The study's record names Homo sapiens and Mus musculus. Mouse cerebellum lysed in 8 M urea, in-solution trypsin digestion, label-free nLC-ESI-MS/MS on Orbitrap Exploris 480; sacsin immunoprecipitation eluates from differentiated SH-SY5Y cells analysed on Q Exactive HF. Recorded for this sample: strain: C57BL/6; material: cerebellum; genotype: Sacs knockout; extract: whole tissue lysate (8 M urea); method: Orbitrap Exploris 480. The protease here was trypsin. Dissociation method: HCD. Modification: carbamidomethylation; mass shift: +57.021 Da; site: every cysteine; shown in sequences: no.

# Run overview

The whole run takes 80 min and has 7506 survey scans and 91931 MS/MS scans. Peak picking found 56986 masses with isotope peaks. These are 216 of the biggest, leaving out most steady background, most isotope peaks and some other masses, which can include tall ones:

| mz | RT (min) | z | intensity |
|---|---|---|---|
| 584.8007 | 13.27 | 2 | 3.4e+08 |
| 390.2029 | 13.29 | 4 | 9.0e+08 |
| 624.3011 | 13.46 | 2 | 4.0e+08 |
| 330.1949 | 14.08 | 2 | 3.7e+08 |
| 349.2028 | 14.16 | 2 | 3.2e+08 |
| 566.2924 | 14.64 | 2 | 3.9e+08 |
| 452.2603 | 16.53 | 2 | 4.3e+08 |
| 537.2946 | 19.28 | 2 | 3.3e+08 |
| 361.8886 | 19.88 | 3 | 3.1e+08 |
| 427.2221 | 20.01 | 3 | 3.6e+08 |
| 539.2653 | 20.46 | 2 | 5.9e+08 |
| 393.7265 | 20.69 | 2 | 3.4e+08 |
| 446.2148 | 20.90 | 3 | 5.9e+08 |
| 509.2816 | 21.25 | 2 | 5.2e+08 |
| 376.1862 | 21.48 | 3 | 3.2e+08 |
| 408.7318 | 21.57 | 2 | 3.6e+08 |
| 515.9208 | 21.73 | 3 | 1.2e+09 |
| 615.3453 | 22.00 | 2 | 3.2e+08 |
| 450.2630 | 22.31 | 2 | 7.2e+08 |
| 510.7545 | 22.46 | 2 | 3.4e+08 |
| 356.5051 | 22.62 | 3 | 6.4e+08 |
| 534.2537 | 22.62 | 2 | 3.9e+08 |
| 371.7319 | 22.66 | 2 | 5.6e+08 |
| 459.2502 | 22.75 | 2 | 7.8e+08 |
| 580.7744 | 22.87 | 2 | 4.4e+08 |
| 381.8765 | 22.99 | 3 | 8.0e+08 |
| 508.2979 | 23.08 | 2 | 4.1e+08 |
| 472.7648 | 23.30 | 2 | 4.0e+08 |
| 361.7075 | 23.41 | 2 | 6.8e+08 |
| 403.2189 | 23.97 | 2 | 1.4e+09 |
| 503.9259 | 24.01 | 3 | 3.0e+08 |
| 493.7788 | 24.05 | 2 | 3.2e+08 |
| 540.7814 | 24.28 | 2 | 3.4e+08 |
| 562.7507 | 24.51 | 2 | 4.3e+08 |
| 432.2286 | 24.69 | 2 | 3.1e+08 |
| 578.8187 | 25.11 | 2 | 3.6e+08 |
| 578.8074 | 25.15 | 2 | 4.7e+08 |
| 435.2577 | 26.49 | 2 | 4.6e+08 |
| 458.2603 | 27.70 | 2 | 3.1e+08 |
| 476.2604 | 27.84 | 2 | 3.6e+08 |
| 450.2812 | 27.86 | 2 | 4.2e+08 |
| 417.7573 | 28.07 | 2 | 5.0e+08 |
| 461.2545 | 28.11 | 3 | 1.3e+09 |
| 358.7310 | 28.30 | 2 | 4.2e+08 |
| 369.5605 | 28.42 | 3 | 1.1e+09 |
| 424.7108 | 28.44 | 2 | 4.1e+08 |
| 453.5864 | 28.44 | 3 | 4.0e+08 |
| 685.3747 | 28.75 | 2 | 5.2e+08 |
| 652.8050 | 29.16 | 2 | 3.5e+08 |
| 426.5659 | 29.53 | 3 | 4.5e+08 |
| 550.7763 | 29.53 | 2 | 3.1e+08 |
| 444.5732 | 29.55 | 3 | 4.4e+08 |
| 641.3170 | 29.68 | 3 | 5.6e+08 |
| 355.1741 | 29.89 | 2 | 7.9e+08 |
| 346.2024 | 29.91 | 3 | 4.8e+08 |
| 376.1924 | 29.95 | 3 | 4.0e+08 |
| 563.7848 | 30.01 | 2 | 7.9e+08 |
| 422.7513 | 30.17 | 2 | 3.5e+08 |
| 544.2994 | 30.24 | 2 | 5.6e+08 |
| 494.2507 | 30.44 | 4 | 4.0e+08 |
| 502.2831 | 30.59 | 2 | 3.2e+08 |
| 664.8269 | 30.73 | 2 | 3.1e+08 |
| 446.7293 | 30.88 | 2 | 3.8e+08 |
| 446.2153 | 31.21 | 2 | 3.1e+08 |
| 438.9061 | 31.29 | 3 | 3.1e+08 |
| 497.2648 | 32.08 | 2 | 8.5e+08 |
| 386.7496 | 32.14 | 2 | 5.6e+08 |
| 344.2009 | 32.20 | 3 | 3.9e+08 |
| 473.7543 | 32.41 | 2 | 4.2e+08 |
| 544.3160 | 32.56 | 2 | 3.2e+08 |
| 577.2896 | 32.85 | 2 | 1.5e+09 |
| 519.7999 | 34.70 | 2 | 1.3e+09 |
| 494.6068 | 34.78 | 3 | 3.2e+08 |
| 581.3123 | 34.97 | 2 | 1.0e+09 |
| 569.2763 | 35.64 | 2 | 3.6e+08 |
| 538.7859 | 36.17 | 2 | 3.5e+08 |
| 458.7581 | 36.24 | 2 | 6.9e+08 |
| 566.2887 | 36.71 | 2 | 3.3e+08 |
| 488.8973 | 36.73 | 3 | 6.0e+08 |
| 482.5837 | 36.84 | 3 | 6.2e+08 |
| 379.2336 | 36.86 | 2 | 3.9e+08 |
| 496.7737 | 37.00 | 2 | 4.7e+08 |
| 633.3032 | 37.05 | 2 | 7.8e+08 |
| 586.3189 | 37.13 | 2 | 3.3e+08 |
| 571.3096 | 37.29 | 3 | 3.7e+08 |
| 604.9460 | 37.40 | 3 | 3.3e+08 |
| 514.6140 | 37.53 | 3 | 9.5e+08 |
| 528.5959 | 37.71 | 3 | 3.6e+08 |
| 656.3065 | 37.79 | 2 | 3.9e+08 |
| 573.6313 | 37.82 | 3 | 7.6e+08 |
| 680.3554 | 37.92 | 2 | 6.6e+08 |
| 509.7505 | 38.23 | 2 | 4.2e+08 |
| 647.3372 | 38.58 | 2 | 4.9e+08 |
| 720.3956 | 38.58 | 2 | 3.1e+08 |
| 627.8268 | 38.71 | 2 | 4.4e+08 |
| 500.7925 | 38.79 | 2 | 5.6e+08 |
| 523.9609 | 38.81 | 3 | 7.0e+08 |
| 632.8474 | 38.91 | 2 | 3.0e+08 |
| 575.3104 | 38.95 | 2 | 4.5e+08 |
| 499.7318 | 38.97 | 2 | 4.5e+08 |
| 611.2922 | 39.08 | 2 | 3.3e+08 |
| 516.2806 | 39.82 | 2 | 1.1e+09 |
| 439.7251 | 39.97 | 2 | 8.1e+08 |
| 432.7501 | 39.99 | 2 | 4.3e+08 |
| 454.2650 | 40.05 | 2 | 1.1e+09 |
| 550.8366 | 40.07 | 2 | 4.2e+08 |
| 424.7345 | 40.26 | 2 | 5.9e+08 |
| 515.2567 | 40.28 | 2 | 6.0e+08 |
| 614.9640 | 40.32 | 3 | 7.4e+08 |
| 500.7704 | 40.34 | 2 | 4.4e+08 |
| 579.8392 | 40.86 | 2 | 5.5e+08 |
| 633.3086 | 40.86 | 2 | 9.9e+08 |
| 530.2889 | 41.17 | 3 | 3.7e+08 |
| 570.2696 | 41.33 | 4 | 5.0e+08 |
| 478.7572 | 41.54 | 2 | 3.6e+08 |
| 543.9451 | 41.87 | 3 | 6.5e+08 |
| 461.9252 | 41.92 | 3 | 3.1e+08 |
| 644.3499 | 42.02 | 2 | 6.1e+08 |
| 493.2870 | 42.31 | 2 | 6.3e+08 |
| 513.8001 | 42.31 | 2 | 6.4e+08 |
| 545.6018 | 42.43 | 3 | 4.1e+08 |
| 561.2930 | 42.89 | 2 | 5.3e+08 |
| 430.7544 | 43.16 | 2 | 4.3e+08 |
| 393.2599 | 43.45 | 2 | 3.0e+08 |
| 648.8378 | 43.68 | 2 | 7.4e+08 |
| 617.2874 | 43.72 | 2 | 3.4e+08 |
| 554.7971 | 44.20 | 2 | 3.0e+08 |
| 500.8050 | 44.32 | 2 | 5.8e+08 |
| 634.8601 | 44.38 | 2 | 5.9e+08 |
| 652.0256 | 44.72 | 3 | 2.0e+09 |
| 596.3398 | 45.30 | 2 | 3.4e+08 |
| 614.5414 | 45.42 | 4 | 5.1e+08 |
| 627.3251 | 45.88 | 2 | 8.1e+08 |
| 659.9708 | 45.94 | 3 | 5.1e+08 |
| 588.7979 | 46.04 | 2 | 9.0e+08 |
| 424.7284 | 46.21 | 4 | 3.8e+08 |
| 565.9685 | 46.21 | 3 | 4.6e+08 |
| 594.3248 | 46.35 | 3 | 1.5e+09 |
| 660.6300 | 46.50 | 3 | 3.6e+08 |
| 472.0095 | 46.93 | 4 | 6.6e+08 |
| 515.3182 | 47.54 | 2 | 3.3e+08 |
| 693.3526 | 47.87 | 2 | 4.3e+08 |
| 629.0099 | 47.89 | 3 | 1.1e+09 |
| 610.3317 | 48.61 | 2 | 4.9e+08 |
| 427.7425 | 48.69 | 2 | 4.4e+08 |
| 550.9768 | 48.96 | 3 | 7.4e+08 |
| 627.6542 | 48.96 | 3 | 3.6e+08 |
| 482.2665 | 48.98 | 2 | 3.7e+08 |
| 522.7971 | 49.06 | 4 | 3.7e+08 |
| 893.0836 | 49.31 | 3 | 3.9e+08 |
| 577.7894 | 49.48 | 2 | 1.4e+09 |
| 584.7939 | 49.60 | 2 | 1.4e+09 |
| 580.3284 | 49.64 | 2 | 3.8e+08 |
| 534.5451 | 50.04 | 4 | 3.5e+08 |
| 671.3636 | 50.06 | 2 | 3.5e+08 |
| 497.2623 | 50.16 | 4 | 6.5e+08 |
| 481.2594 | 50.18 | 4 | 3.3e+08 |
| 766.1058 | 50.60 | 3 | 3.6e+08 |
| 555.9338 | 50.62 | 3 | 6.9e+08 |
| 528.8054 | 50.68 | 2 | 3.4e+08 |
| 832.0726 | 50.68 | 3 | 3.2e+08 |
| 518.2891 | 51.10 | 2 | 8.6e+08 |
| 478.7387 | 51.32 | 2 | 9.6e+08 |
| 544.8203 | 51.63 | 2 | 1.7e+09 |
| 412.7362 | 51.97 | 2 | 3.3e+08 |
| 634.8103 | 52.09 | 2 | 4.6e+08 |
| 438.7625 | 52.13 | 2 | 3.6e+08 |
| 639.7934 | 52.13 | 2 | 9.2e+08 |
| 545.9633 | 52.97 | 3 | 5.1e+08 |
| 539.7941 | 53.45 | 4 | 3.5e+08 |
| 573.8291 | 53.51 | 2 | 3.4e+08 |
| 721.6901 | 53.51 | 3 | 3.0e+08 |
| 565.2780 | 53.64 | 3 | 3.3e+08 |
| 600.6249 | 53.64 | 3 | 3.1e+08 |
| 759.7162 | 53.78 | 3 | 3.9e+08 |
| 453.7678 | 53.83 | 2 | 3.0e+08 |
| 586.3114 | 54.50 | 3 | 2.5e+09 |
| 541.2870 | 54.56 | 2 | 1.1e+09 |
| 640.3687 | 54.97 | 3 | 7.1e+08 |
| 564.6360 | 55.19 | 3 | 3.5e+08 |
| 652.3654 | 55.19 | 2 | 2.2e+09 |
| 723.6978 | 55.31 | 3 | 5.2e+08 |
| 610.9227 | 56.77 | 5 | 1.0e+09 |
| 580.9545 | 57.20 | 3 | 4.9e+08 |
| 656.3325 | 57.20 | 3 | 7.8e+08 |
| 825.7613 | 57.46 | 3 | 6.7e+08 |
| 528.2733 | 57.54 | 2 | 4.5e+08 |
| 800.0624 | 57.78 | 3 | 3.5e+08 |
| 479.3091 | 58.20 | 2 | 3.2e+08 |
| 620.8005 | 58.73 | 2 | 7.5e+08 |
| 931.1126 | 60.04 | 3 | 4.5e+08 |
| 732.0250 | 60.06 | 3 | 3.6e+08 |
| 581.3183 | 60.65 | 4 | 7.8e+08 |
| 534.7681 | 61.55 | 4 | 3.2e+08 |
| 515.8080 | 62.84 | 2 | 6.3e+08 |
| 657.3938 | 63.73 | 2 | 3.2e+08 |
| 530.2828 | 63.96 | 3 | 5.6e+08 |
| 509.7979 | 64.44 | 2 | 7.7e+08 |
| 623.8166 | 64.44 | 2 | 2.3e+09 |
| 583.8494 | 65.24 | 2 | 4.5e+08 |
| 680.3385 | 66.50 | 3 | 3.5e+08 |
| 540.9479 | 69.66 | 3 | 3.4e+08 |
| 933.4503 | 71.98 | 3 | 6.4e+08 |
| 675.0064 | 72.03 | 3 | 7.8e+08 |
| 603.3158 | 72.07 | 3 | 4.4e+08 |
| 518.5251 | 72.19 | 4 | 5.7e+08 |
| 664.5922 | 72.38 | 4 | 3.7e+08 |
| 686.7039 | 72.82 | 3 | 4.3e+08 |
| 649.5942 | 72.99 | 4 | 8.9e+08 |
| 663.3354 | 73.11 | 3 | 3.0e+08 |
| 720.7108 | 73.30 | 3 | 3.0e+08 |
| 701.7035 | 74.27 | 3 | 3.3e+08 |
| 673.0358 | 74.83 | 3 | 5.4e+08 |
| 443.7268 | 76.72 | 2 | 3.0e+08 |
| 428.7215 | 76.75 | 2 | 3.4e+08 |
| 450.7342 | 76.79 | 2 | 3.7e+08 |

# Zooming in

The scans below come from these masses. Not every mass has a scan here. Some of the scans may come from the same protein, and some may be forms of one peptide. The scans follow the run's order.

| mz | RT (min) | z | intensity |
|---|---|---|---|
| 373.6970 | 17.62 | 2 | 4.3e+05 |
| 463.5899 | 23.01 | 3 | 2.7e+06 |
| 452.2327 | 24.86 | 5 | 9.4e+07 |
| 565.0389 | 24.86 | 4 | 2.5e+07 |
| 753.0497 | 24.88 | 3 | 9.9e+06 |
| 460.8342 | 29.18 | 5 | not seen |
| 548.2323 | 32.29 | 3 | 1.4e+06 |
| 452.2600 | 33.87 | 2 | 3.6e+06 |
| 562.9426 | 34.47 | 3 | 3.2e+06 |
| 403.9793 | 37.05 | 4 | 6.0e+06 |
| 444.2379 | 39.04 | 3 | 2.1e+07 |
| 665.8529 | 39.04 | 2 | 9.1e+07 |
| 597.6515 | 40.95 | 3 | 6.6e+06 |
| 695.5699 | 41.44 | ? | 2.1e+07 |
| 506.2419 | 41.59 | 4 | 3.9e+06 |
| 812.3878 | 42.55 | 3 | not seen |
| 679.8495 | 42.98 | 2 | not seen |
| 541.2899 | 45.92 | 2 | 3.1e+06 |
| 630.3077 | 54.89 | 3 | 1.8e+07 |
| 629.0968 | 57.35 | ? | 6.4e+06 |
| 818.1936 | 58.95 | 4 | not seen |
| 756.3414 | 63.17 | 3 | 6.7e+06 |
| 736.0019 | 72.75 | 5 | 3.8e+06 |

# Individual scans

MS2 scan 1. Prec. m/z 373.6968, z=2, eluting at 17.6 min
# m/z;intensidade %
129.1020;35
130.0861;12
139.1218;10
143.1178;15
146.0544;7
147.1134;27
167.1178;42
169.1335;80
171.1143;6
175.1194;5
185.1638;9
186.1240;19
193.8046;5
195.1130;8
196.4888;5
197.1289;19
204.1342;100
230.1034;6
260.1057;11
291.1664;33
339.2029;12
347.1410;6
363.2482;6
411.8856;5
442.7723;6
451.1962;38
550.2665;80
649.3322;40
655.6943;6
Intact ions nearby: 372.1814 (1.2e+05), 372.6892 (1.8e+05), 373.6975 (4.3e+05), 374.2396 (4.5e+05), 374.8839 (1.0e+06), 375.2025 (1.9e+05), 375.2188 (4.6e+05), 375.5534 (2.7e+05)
Match: PVVCSGK
Estimated confidence: confident, 99%
Protein: Serine protease 1 (PRSS1, P00760, Bos taurus), a common contaminant
Assigned peaks: y1 +K at 147.1134, y2 +G at 204.1342, y3 +S at 291.1664, y4 +C at 451.1962, y5 +V at 550.2665, y6 +V at 649.3322, b2 +PV at 197.1289, y1-18 at 129.1020, y1-17 at 130.0861, y2-18 at 186.1240, a2 at 169.1335, internal-VC at 260.1057, internal-VCS at 347.1410

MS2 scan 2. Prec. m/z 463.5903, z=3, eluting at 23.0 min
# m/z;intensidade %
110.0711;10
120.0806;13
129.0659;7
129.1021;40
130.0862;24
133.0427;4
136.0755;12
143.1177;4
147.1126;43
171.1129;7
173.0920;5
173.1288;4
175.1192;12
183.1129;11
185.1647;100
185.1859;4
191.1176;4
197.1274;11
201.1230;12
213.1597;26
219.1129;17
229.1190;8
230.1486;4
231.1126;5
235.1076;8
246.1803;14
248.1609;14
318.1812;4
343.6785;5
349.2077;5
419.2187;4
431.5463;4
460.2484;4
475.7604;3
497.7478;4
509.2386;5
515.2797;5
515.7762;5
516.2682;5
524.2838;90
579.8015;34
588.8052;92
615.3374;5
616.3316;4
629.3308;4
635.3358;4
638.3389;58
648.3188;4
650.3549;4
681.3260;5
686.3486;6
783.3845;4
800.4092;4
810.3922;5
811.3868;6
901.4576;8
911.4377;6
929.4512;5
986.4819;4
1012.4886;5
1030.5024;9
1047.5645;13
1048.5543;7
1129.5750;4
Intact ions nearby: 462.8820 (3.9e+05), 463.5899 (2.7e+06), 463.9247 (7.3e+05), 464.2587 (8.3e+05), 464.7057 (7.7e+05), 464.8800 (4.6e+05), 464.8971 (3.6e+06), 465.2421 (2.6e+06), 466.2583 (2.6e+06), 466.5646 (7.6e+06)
Match: LVEPLRATCTTK
Estimated confidence: confident, 99%
Protein: Cullin-associated NEDD8-dissociated protein 1 (Cand1, Q6ZQ38)
Assigned peaks: y1 +K at 147.1126, y2 +T at 248.1609, y3 +T at 349.2077, y4 +C at 509.2386, y6 +AT at 681.3260, y7^2 +R at 419.2187, y8^2 +L at 475.7604, y9 +P at 1047.5645, y9^2 at 524.2838, y10^2 +E at 588.8052, y11^2 +V at 638.3389, b2 +LV at 213.1597, y1-18 at 129.1021, y1-17 at 130.0862, y2-18 at 230.1486, y9-18^2 at 515.2797, y9-17^2 at 515.7762, y10-18^2 at 579.8015, y11-18^2 at 629.3308, a2 at 185.1647, internal-AT at 173.0920, internal-VE-28 at 201.1230, internal-VE at 229.1190, immonium C(cam) at 133.0427

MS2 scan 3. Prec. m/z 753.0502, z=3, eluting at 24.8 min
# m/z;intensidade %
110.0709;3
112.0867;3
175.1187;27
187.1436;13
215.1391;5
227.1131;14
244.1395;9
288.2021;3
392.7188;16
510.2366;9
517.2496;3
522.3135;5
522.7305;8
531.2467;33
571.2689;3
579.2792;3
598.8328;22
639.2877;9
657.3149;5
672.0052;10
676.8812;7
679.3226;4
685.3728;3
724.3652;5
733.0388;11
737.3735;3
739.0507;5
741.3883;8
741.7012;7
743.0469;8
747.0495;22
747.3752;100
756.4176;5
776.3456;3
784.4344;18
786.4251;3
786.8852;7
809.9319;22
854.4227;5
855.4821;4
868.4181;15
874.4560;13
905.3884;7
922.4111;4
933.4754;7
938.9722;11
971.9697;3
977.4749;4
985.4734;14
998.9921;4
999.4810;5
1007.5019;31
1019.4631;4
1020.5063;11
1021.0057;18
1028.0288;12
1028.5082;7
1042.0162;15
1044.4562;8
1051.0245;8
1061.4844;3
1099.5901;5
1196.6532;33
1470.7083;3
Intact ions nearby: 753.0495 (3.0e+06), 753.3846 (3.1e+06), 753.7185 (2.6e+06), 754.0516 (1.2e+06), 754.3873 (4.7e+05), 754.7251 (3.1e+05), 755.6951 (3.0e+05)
Match: SRHEEHERPPFVAYPHLR
Estimated confidence: confident, 99%
Protein: Cytochrome c oxidase subunit 6A1, mitochondrial (Cox6a1, P43024)
Assigned peaks: y1 +R at 175.1187, y2 +L at 288.2021, y4 +PH at 522.3135, y5 +Y at 685.3728, y6 +A at 756.4176, y7 +V at 855.4821, y10 +PPF at 1196.6532, y10^2 at 598.8328, y11^2 +R at 676.8812, y13^2 +HE at 809.9319, y14^2 +E at 874.4560, y15^2 +E at 938.9722, y16^2 +H at 1007.5019, y16^3 at 672.0052, b2 +SR at 244.1395, b4 +HE at 510.2366, b5 +E at 639.2877, b6 +H at 776.3456, b7 +E at 905.3884, b8 +R at 1061.4844, b8^2 at 531.2467, b13^2 at 786.8852, b14^2 +Y at 868.4181, b16^2 +PH at 985.4734, b17^2 +L at 1042.0162, y16-17^2 at 998.9921, b2-17 at 227.1131, b8-17 at 1044.4562, b8-17^2 at 522.7305, prec-18^3 at 747.0495, prec-17^3 at 747.3752, immonium H at 110.0709, immonium R-17 at 112.0867

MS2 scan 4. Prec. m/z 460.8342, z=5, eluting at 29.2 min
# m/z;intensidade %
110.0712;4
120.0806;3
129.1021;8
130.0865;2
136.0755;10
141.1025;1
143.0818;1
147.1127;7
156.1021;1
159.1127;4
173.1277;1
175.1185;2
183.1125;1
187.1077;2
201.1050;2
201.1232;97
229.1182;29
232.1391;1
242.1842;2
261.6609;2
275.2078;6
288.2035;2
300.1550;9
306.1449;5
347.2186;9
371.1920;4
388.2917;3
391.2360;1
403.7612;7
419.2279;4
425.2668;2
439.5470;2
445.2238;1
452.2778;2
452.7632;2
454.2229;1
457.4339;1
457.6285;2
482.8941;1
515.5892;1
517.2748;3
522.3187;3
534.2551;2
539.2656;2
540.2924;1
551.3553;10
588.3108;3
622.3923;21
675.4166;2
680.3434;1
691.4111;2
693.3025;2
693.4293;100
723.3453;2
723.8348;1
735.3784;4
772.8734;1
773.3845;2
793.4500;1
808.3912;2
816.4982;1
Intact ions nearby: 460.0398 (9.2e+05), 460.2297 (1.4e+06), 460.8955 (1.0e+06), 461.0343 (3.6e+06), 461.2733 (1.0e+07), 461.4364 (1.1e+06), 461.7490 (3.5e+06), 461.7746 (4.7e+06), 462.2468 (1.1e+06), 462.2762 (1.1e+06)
Match: not identified

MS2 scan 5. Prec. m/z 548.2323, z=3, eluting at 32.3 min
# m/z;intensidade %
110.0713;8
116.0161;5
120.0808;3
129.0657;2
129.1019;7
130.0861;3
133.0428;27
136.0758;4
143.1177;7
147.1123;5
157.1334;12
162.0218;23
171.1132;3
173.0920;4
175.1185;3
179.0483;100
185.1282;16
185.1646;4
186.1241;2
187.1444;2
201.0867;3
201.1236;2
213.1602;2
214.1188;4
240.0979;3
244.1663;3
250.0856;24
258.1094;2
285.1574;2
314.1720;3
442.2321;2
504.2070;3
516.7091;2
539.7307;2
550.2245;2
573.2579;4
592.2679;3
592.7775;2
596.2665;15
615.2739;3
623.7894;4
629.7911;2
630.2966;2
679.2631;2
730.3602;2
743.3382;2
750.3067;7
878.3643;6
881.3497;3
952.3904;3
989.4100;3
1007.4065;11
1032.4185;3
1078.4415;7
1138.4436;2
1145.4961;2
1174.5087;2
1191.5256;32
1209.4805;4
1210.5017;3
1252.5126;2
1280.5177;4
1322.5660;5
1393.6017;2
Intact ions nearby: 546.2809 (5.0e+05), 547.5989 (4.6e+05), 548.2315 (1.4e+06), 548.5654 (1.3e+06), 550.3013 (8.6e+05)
Match: LAEQAERYDDMAAC
Estimated confidence: confident, 99%
Protein: 14-3-3 protein zeta/delta (Ywhaz, P63101)
Assigned peaks: y1 +C at 179.0483, y2 +A at 250.0856, b2 +LA at 185.1282, b3 +E at 314.1720, b4 +Q at 442.2321, b10 at 1191.5256, b10^2 at 596.2665, b11 +M at 1322.5660, b12 +A at 1393.6017, b10-17 at 1174.5087, a2 at 157.1334, internal-AE-28 at 173.0920, internal-AE at 201.0867, internal-EQ-18 at 240.0979, internal-EQ at 258.1094, internal-RYDD at 550.2245, immonium C(cam) at 133.0428, immonium Y at 136.0758

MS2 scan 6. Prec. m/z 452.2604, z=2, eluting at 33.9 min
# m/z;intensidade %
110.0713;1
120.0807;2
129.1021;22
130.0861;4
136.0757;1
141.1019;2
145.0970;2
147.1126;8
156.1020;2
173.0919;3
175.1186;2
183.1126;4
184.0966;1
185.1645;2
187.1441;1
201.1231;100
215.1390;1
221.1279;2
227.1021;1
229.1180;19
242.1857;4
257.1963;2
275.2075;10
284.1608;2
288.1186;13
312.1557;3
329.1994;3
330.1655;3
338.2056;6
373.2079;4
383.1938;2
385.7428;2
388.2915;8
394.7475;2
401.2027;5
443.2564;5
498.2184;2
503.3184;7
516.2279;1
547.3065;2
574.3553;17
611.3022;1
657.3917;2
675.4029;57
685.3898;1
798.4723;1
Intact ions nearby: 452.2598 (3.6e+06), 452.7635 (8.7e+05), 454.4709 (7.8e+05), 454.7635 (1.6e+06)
Match: DLTADIKK
Estimated confidence: confident, 99%
Protein: Syntaxin-1B (Stx1b, P61264)
Assigned peaks: y1 +K at 147.1126, y2 +K at 275.2075, y3 +I at 388.2915, y4 +D at 503.3184, y5 +A at 574.3553, y6 +T at 675.4029, y6^2 at 338.2056, y7^2 +L at 394.7475, b2 +DL at 229.1180, b3 +T at 330.1655, b4 +A at 401.2027, b5 +D at 516.2279, y1-18 at 129.1021, y1-17 at 130.0861, y2-18 at 257.1963, y6-18 at 657.3917, y6-18^2 at 329.1994, y7-18^2 at 385.7428, b3-18 at 312.1557, b4-18 at 383.1938, b5-18 at 498.2184, b6-18 at 611.3022, a2 at 201.1231, a4 at 373.2079, prec-18^2 at 443.2564, internal-TA-28 at 145.0970, internal-TA at 173.0919, internal-LT-28 at 187.1441, internal-LT at 215.1390, internal-IK at 242.1857, internal-TAD at 288.1186

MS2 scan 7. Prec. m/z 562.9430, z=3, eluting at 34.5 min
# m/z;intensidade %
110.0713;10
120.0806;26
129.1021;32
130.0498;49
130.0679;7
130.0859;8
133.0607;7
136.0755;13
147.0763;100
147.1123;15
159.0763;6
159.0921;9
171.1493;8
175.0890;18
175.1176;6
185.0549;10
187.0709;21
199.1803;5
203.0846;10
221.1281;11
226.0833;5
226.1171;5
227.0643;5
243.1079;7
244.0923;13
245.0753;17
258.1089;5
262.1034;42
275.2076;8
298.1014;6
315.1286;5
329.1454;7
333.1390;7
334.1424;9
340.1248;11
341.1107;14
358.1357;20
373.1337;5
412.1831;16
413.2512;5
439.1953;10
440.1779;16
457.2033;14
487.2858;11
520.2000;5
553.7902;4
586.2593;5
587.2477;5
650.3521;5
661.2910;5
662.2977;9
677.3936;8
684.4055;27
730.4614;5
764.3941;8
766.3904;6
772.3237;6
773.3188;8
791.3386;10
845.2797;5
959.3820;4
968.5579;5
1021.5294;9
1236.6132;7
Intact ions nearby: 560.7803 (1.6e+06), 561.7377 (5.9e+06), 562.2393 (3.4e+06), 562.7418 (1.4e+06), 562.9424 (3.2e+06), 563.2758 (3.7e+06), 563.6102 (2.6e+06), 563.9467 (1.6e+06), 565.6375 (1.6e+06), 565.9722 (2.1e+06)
Match: MATFGSAGSINYPDKK
Estimated confidence: confident, 99%
Protein: SLIT-ROBO Rho GTPase-activating protein 3 (Srgap3, Q812A2)
Assigned peaks: y1 +K at 147.1123, y2 +K at 275.2076, y4 +PD at 487.2858, y5 +Y at 650.3521, y6 +N at 764.3941, y9 +GSI at 1021.5294, y12 +GSA at 1236.6132, b2 +MA at 203.0846, y1-18 at 129.1021, y1-17 at 130.0859, a2 at 175.0890, immonium F at 120.0806, immonium Y at 136.0755
Probable co-eluting peptide: QNDVFGEADQ (2+), giving y1 at 147.0763, b2 at 243.1079, y2 at 262.1034, y3 at 333.1390, b3 at 358.1357, b4 at 457.2033, b6 at 661.2910

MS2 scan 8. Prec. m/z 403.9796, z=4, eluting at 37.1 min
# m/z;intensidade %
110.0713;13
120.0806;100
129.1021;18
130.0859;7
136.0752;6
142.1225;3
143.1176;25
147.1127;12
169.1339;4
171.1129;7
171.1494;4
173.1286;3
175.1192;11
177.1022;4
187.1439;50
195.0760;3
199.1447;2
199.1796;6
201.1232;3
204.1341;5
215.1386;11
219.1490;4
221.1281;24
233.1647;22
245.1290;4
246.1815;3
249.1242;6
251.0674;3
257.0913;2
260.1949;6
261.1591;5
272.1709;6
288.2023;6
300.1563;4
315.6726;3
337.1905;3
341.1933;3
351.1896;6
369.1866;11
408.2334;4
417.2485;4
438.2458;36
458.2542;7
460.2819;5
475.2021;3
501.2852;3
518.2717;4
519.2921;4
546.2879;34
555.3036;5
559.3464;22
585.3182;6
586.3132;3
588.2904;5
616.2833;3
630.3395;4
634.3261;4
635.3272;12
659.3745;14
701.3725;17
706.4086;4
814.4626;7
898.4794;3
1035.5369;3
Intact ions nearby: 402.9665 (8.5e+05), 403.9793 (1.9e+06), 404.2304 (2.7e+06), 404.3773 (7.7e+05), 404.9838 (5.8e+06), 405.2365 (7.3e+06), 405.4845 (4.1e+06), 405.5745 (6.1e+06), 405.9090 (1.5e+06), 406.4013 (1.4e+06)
Match: TIIIHHEAIFPS(-h2o)PR
Estimated confidence: probable, 90%
Protein: SLIT-ROBO Rho GTPase-activating protein 3 (Srgap3, Q812A2)
Assigned peaks: y1 +R at 175.1192, y2 +P at 272.1709, y3 +S(-h2o) at 341.1933, y4 +P at 438.2458, y5 +F at 585.3182, y8 +EAI at 898.4794, y9 +H at 1035.5369, y9^2 at 518.2717, b2 +TI at 215.1386, b8^2 at 458.2542, a2 at 187.1439, internal-IF-28 at 233.1647, internal-FP at 245.1290, internal-IF at 261.1591, internal-HHEA at 475.2021, immonium H at 110.0713, immonium F at 120.0806

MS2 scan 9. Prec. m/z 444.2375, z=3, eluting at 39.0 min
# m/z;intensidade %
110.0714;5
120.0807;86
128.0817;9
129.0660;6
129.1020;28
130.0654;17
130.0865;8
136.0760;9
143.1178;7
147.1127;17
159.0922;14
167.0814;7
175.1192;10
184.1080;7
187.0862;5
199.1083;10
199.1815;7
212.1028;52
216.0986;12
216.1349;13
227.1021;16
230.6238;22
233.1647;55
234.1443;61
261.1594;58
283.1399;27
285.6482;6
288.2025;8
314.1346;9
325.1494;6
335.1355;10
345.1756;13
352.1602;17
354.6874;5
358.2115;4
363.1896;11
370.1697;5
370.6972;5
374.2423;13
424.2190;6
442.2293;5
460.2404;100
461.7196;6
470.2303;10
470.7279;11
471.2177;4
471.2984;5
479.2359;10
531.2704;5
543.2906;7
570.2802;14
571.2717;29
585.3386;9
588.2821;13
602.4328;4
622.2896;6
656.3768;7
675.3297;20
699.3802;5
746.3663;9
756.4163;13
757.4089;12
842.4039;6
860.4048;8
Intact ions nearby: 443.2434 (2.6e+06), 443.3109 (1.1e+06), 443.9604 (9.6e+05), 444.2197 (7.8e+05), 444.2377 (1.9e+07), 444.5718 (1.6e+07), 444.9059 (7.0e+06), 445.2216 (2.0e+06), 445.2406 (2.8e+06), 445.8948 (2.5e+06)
Match: FLIPNASQPESK
Estimated confidence: confident, 99%
Protein: 14-3-3 protein zeta/delta (Ywhaz, P63101)
Assigned peaks: y1 +K at 147.1127, y2 +S at 234.1443, y3 +E at 363.1896, y4 +P at 460.2404, y4^2 at 230.6238, y6 +SQ at 675.3297, y7 +A at 746.3663, y8 +N at 860.4048, y9^2 +P at 479.2359, b2 +FL at 261.1594, b3 +I at 374.2423, b4 +P at 471.2984, b5 +N at 585.3386, b6 +A at 656.3768, y1-18 at 129.1020, y1-17 at 130.0865, y2-18 at 216.1349, y3-18 at 345.1756, y4-18 at 442.2293, y5-17 at 571.2717, y5-18^2 at 285.6482, y8-18 at 842.4039, y9-18^2 at 470.2303, a2 at 233.1647, internal-PN-28 at 184.1080, internal-PE-28 at 199.1083, internal-PN at 212.1028, internal-SQ at 216.0986, internal-PE at 227.1021, internal-PNA at 283.1399, internal-PES at 314.1346, internal-PNAS at 370.1697, immonium F at 120.0807, y9-18^2+i at 470.7279

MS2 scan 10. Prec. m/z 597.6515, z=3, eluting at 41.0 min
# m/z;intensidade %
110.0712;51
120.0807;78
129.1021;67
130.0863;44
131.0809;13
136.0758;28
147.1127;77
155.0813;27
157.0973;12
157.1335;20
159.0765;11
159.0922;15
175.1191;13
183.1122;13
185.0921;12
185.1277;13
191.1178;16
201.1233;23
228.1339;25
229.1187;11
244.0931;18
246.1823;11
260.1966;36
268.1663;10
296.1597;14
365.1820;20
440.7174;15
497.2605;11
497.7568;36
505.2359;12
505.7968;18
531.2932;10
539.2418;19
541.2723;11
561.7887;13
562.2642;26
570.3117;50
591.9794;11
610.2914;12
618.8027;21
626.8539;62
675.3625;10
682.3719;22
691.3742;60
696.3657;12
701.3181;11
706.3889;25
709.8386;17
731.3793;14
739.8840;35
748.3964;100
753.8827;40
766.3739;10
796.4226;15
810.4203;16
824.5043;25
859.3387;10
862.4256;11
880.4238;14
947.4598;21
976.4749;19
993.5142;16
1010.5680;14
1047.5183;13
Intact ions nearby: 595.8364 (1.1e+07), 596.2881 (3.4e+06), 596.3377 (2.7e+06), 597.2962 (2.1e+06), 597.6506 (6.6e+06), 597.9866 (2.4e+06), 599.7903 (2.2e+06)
Match: (pyro)-QALNEIETRHNEIIK
Estimated confidence: confident, 99%
Protein: Syntaxin-1B (Stx1b, P61264)
Assigned peaks: y1 +K at 147.1127, y2 +I at 260.1966, y8 at 1010.5680, y9^2 +E at 570.3117, y10^2 +I at 626.8539, y11^2 +E at 691.3742, y12^2 +N at 748.3964, b3 +(pyro)-QAL at 296.1597, b5 +NE at 539.2418, b12^2 at 709.8386, b13^2 +I at 766.3739, y1-18 at 129.1021, y1-17 at 130.0863, y11-18^2 at 682.3719, y12-17^2 at 739.8840, y13-17^2 at 796.4226, b12-17^2 at 701.3181, a2 at 155.0813, a3 at 268.1663, prec-17^3 at 591.9794, internal-AL-28 at 157.1335, internal-AL at 185.1277, internal-LN at 228.1339, internal-NE at 244.0931, immonium H at 110.0712

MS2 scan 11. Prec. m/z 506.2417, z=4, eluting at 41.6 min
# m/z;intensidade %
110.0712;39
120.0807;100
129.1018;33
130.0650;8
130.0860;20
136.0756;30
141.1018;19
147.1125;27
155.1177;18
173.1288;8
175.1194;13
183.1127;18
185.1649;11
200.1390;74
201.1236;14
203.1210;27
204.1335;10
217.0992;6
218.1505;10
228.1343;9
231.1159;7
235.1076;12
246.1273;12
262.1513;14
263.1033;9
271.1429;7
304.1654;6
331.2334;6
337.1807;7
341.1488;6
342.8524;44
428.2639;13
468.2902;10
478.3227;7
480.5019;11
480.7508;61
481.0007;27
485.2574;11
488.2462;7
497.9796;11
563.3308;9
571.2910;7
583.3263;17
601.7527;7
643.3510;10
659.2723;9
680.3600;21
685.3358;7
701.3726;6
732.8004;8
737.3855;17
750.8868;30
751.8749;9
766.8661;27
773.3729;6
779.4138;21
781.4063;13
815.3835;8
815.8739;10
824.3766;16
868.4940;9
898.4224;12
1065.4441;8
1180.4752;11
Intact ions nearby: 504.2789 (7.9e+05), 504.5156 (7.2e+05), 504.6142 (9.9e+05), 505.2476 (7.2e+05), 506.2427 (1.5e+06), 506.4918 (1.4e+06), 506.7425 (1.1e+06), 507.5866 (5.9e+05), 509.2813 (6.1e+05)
Match: NIFDYCRENNIDHIAK
Estimated confidence: confident, 99%
Protein: Acyl-CoA-binding domain-containing protein 6 (Acbd6, Q9D061)
Assigned peaks: y1 +K at 147.1125, y2 +A at 218.1505, y3 +I at 331.2334, y4 +H at 468.2902, y5 +D at 583.3263, y11^2 at 685.3358, y12^2 +Y at 766.8661, y13^2 +D at 824.3766, b2 +NI at 228.1343, y1-18 at 129.1018, y1-17 at 130.0860, y2-17 at 201.1236, y13-18^2 at 815.3835, y13-17^2 at 815.8739, a2 at 200.1390, immonium H at 110.0712, immonium F at 120.0807, immonium Y at 136.0756

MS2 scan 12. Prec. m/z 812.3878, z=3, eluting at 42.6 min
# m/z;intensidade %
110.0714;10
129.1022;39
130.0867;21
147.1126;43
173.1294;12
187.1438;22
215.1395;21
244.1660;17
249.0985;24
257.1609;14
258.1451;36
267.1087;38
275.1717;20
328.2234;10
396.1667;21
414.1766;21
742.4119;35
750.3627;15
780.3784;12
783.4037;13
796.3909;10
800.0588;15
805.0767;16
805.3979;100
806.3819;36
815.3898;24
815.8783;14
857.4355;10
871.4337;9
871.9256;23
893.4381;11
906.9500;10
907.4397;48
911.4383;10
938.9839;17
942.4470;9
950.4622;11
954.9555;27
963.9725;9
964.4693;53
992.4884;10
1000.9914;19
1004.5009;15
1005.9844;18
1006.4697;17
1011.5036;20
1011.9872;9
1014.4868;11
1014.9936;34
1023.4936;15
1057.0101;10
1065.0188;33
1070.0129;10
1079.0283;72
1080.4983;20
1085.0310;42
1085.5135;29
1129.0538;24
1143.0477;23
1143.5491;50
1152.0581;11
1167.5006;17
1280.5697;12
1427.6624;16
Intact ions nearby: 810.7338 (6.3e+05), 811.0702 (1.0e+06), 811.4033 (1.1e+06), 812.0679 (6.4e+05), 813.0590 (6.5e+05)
Match: Q(deam)HFISFDSDRSGTVDPQELQK
Estimated confidence: probable, 90%
Protein: Sorcin (Sri, Q6P069)
Assigned peaks: y1 +K at 147.1126, y2 +Q at 275.1717, y6 at 742.4119, y7 +D at 857.4355, y14^2 at 780.3784, y16^2 +FD at 911.4383, y17^2 +S at 954.9555, y18^2 +I at 1011.5036, y19^2 +F at 1085.0310, b2 +Q(deam)H at 267.1087, b3 +F at 414.1766, y1-18 at 129.1022, y1-17 at 130.0867, y2-18 at 257.1609, y2-17 at 258.1451, b2-18 at 249.0985, b3-18 at 396.1667, prec-18^3 at 806.3819, immonium H at 110.0714

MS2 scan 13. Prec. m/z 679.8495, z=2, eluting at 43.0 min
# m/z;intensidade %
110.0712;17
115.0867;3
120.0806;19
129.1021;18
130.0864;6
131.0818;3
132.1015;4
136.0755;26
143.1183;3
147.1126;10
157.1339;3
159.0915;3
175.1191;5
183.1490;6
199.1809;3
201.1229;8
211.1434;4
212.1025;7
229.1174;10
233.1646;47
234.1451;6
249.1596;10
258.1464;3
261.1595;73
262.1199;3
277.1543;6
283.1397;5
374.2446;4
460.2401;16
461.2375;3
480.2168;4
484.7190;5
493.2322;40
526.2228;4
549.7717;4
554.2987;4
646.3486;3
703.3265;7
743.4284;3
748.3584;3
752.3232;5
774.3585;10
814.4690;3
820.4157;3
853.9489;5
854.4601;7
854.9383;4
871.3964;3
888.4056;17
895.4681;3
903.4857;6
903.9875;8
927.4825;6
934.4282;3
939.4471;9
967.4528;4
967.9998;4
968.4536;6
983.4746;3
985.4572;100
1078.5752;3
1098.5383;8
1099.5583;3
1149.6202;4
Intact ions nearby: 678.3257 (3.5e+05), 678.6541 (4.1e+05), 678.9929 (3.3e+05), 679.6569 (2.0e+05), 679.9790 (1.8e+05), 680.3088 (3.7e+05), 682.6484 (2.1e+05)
Against scan 9, the neutral mass is about 27.99 Da heavier. Recurring here: scan 9's b2, b3, y1, y2 and y4. Shifted by that mass, divided by the ion's charge: scan 9's y6 to 703.3265, y7 to 774.3585, y8 to 888.4056, y9^2 to 493.2322.
Match: FLIPNAS(fo)QPESK
Estimated confidence: probable, 90%
Protein: 14-3-3 protein zeta/delta (Ywhaz, P63101)
Assigned peaks: y1 +K at 147.1126, y2 +S at 234.1451, y4 +PE at 460.2401, y6 +S(fo)Q at 703.3265, y7 +A at 774.3585, y8 +N at 888.4056, y9 +P at 985.4572, y9^2 at 493.2322, y10 +I at 1098.5383, y10^2 at 549.7717, b2 +FL at 261.1595, b3 +I at 374.2446, y1-18 at 129.1021, y1-17 at 130.0864, y9-18 at 967.4528, y9-17^2 at 484.7190, a2 at 233.1646, internal-IP-28 at 183.1490, internal-IP at 211.1434, internal-PN at 212.1025, internal-PNA at 283.1397, internal-PNAS(fo)Q at 526.2228, immonium F at 120.0806

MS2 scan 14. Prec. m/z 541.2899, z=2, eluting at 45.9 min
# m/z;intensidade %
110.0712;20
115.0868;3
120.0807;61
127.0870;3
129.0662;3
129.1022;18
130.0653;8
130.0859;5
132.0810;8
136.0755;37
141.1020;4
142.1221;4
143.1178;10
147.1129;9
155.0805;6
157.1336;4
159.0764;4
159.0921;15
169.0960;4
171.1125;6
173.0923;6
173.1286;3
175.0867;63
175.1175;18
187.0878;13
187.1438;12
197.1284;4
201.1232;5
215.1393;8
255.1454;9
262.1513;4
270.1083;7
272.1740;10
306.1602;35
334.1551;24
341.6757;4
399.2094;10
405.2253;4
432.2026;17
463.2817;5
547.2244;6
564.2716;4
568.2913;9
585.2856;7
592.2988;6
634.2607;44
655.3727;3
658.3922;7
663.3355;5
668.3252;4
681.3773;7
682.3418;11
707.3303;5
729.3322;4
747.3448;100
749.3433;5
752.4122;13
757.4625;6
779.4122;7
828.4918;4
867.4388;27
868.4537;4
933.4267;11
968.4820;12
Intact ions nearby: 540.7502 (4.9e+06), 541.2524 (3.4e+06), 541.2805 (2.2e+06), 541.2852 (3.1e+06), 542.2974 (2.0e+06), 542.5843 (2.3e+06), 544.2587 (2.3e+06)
Match: LTDALYMVR
Estimated confidence: confident, 99%
Protein: Carbonic anhydrase 7 (Ca7, Q9ERQ8)
Assigned peaks: y1 +R at 175.1175, y3 +MV at 405.2253, y4 +Y at 568.2913, y5 +L at 681.3773, y6 +A at 752.4122, y7 +D at 867.4388, y8 +T at 968.4820, b2 +LT at 215.1393, b2-18 at 197.1284, a2 at 187.1438, immonium Y at 136.0755
Probable co-eluting peptide: FWLSDCPR (2+), giving y2 at 272.1740, b2 at 334.1551, y3 at 432.2026, y5 at 634.2607, y6 at 747.3448, y7 at 933.4267

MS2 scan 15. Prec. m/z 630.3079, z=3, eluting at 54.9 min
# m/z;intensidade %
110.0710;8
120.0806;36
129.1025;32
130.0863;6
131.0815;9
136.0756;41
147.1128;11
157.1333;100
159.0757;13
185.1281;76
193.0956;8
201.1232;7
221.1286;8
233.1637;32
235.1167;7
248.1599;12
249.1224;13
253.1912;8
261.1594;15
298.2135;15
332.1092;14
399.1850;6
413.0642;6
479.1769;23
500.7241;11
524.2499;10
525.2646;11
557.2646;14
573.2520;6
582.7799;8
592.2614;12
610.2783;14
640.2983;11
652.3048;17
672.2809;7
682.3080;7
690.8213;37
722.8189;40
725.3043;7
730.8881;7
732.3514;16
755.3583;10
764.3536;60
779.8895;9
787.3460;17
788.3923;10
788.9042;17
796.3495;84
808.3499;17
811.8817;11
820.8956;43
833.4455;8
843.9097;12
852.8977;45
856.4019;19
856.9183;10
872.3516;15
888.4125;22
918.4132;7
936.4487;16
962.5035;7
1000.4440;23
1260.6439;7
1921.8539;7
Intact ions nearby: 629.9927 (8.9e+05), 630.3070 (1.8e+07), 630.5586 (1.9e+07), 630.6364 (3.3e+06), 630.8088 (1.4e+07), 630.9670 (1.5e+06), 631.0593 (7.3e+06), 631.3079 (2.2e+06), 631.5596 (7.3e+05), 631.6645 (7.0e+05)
Match: LAIFTDDIKM(ox)DSQM(ox)TK
Estimated confidence: confident, 99%
Protein: Syntaxin-1B (Stx1b, P61264)
Assigned peaks: y1 +K at 147.1128, y2 +T at 248.1599, y5 +SQM(ox) at 610.2783, y6 +D at 725.3043, y7 +M(ox) at 872.3516, y8 +K at 1000.4440, y8^2 at 500.7241, y9^2 +I at 557.2646, y12^2 +TDD at 722.8189, y13^2 +F at 796.3495, y14^2 +I at 852.8977, y15^2 +A at 888.4125, b2 +LA at 185.1281, b3 +I at 298.2135, y1-18 at 129.1025, y1-17 at 130.0863, y7-64 at 808.3499, y8-64 at 936.4487, y9-64^2 at 525.2646, y12-64^2 at 690.8213, y13-64^2 at 764.3536, y13-18^2 at 787.3460, y14-64^2 at 820.8956, a2 at 157.1333, internal-FT-28 at 221.1286, internal-IF-28 at 233.1637, internal-FT at 249.1224, internal-IF at 261.1594, internal-TDD at 332.1092, internal-FTDD at 479.1769, immonium F at 120.0806

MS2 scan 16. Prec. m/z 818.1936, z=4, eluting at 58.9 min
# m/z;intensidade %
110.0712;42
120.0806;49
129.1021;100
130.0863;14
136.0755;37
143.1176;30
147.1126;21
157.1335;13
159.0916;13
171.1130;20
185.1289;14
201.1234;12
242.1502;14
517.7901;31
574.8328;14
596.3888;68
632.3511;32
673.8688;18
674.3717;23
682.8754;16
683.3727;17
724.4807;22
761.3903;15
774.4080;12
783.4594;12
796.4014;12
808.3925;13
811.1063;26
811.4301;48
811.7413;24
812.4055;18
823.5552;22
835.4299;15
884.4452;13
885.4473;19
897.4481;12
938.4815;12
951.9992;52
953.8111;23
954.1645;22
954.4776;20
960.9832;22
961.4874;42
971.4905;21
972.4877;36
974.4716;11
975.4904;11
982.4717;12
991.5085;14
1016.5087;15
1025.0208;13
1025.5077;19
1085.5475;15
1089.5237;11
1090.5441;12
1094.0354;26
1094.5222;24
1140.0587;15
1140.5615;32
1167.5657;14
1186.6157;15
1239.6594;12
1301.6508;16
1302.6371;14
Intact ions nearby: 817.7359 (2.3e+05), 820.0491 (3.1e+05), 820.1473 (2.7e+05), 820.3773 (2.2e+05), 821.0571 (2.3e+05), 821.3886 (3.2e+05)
Match: IAILHENFTTVKPEDAYEDFIVKPPVRK
Estimated confidence: probable, 90%
Protein: Cytoplasmic dynein 1 light intermediate chain 2 (Dync1li2, Q6PDL0)
Assigned peaks: y1 +K at 147.1126, y5 at 596.3888, y6 +K at 724.4807, y7 +V at 823.5552, y16^2 at 951.9992, y24^3 at 953.8111, y25^3 +L at 991.5085, b2 +IA at 185.1289, b11 at 1239.6594, b19^2 at 1094.0354, b20^2 +F at 1167.5657, y1-18 at 129.1021, y1-17 at 130.0863, b7-17 at 774.4080, a2 at 157.1335, immonium H at 110.0712, immonium F at 120.0806, immonium Y at 136.0755

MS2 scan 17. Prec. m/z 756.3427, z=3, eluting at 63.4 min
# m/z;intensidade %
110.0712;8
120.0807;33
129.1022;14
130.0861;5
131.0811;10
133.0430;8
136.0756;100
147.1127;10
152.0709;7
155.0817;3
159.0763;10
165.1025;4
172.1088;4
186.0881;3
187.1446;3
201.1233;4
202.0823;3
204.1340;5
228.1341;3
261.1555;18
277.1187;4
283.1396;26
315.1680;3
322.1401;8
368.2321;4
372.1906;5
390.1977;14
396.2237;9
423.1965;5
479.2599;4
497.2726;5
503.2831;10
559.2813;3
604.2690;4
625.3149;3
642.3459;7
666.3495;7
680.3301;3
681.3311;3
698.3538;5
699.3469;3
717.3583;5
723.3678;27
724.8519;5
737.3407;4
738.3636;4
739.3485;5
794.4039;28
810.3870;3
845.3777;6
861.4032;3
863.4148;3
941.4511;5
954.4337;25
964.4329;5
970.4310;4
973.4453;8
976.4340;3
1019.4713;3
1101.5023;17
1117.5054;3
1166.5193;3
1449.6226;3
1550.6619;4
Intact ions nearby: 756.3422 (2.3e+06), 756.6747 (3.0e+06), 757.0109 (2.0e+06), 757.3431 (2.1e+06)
Match: SAYPGQITSNM(ox)FCAGYLEGGK
Estimated confidence: confident, 99%
Protein: Serine protease 1 (PRSS1, P00760, Bos taurus), a common contaminant
Assigned peaks: y1 +K at 147.1127, y2 +G at 204.1340, y3 +G at 261.1555, y3^2 at 131.0811, y4 +E at 390.1977, y5 +L at 503.2831, y6 +Y at 666.3495, y7 +G at 723.3678, y8 +A at 794.4039, y9 +C at 954.4337, y10 +F at 1101.5023, y13 +SNM(ox) at 1449.6226, y14 +T at 1550.6619, y18^2 at 973.4453, b2 +SA at 159.0763, b3 +Y at 322.1401, b6 +PGQ at 604.2690, b7 +I at 717.3583, b10 +TSN at 1019.4713, b11 +M(ox) at 1166.5193, y1-18 at 129.1022, y1-17 at 130.0861, y4-18 at 372.1906, y18-18^2 at 964.4329, b7-18 at 699.3469, internal-PG at 155.0817, internal-GQ at 186.0881, internal-SN at 202.0823, internal-PGQ at 283.1396, internal-PGQI at 396.2237, internal-PGQIT at 497.2726, immonium F at 120.0807, immonium C(cam) at 133.0430, immonium Y at 136.0756

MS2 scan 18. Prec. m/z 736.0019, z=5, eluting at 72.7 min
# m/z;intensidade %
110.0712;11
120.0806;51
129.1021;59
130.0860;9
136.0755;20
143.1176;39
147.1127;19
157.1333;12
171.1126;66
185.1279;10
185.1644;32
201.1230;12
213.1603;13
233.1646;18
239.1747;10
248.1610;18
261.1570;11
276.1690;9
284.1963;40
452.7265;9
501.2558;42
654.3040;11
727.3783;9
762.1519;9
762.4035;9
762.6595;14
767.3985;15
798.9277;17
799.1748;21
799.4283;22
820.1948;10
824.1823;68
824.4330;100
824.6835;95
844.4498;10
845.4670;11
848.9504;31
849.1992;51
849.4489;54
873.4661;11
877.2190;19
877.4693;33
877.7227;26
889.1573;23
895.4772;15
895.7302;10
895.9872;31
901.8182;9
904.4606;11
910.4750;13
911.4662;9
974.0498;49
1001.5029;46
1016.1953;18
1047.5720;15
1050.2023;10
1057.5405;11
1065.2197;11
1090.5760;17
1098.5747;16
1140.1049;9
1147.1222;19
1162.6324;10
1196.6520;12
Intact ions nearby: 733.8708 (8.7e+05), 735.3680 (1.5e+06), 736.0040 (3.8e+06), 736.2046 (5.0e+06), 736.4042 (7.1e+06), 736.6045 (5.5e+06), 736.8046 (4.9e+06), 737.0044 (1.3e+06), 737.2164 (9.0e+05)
Match: VALVTFNSAAHNKPSLIRDLLDSVLPHLYNETK
Estimated confidence: probable, 90%
Protein: Cullin-associated NEDD8-dissociated protein 1 (Cand1, Q6ZQ38)
Assigned peaks: y1 +K at 147.1127, y2 +T at 248.1610, y5 +YNE at 654.3040, y6 +L at 767.3985, y7 +H at 904.4606, y7^2 at 452.7265, y8 +P at 1001.5029, y8^2 at 501.2558, y29^3 at 1098.5747, b2 +VA at 171.1126, b3 +L at 284.1963, y1-18 at 129.1021, y1-17 at 130.0860, y10-17 at 1196.6520, a2 at 143.1176, immonium H at 110.0712, immonium F at 120.0806, immonium Y at 136.0755

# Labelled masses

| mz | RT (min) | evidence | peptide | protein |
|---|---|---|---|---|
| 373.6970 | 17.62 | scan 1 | PVVCSGK | PRSS1 of Bos taurus, a contaminant |
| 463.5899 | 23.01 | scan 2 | LVEPLRATCTTK | Cand1 |
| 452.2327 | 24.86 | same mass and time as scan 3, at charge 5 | SRHEEHERPPFVAYPHLR | Cox6a1 |
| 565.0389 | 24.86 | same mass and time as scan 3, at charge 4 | SRHEEHERPPFVAYPHLR | Cox6a1 |
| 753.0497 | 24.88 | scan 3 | SRHEEHERPPFVAYPHLR | Cox6a1 |
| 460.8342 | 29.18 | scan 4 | not assigned | - |
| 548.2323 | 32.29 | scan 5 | LAEQAERYDDMAAC | Ywhaz |
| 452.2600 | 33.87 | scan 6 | DLTADIKK | Stx1b |
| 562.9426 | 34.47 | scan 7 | MATFGSAGSINYPDKK | Srgap3 |
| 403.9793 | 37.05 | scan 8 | TIIIHHEAIFPS(-h2o)PR | Srgap3 |
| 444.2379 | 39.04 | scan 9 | FLIPNASQPESK | Ywhaz |
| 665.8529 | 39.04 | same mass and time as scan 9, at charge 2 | FLIPNASQPESK | Ywhaz |
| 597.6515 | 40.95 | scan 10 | (pyro)-QALNEIETRHNEIIK | Stx1b |
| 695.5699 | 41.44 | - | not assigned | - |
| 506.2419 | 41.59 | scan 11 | NIFDYCRENNIDHIAK | Acbd6 |
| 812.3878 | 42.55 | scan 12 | Q(deam)HFISFDSDRSGTVDPQELQK | Sri |
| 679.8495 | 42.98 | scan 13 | FLIPNAS(fo)QPESK | Ywhaz |
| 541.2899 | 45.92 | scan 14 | LTDALYMVR | Ca7 |
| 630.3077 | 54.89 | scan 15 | LAIFTDDIKM(ox)DSQM(ox)TK | Stx1b |
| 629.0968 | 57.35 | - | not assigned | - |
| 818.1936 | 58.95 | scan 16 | IAILHENFTTVKPEDAYEDFIVKPPVRK | Dync1li2 |
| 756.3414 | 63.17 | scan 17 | SAYPGQITSNM(ox)FCAGYLEGGK | PRSS1 of Bos taurus, a contaminant |
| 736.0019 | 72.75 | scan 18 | VALVTFNSAAHNKPSLIRDLLDSVLPHLYNETK | Cand1 |

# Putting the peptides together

- Scans 1 and 17: 2 peptides of Serine protease 1 (PRSS1, P00760, Bos taurus), a common contaminant. These scans cover residues 173-193 and 203-209 of its 246 residues.
- Scans 2 and 18: 2 peptides of Cullin-associated NEDD8-dissociated protein 1 (Cand1, Q6ZQ38). These scans cover residues 1025-1057 and 1145-1156 of its 1230 residues.
- Scans 5, 9 and 13: 2 peptides of 14-3-3 protein zeta/delta (Ywhaz, P63101). These scans cover residues 12-25 and 104-115 of its 245 residues.
- Scans 6, 10 and 15: 3 peptides of Syntaxin-1B (Stx1b, P61264). These scans cover residues 76-83 and 173-203 of its 288 residues.
- Scans 7 and 8: 2 peptides of SLIT-ROBO Rho GTPase-activating protein 3 (Srgap3, Q812A2). These scans cover residues 685-698 and 914-929 of its 1099 residues.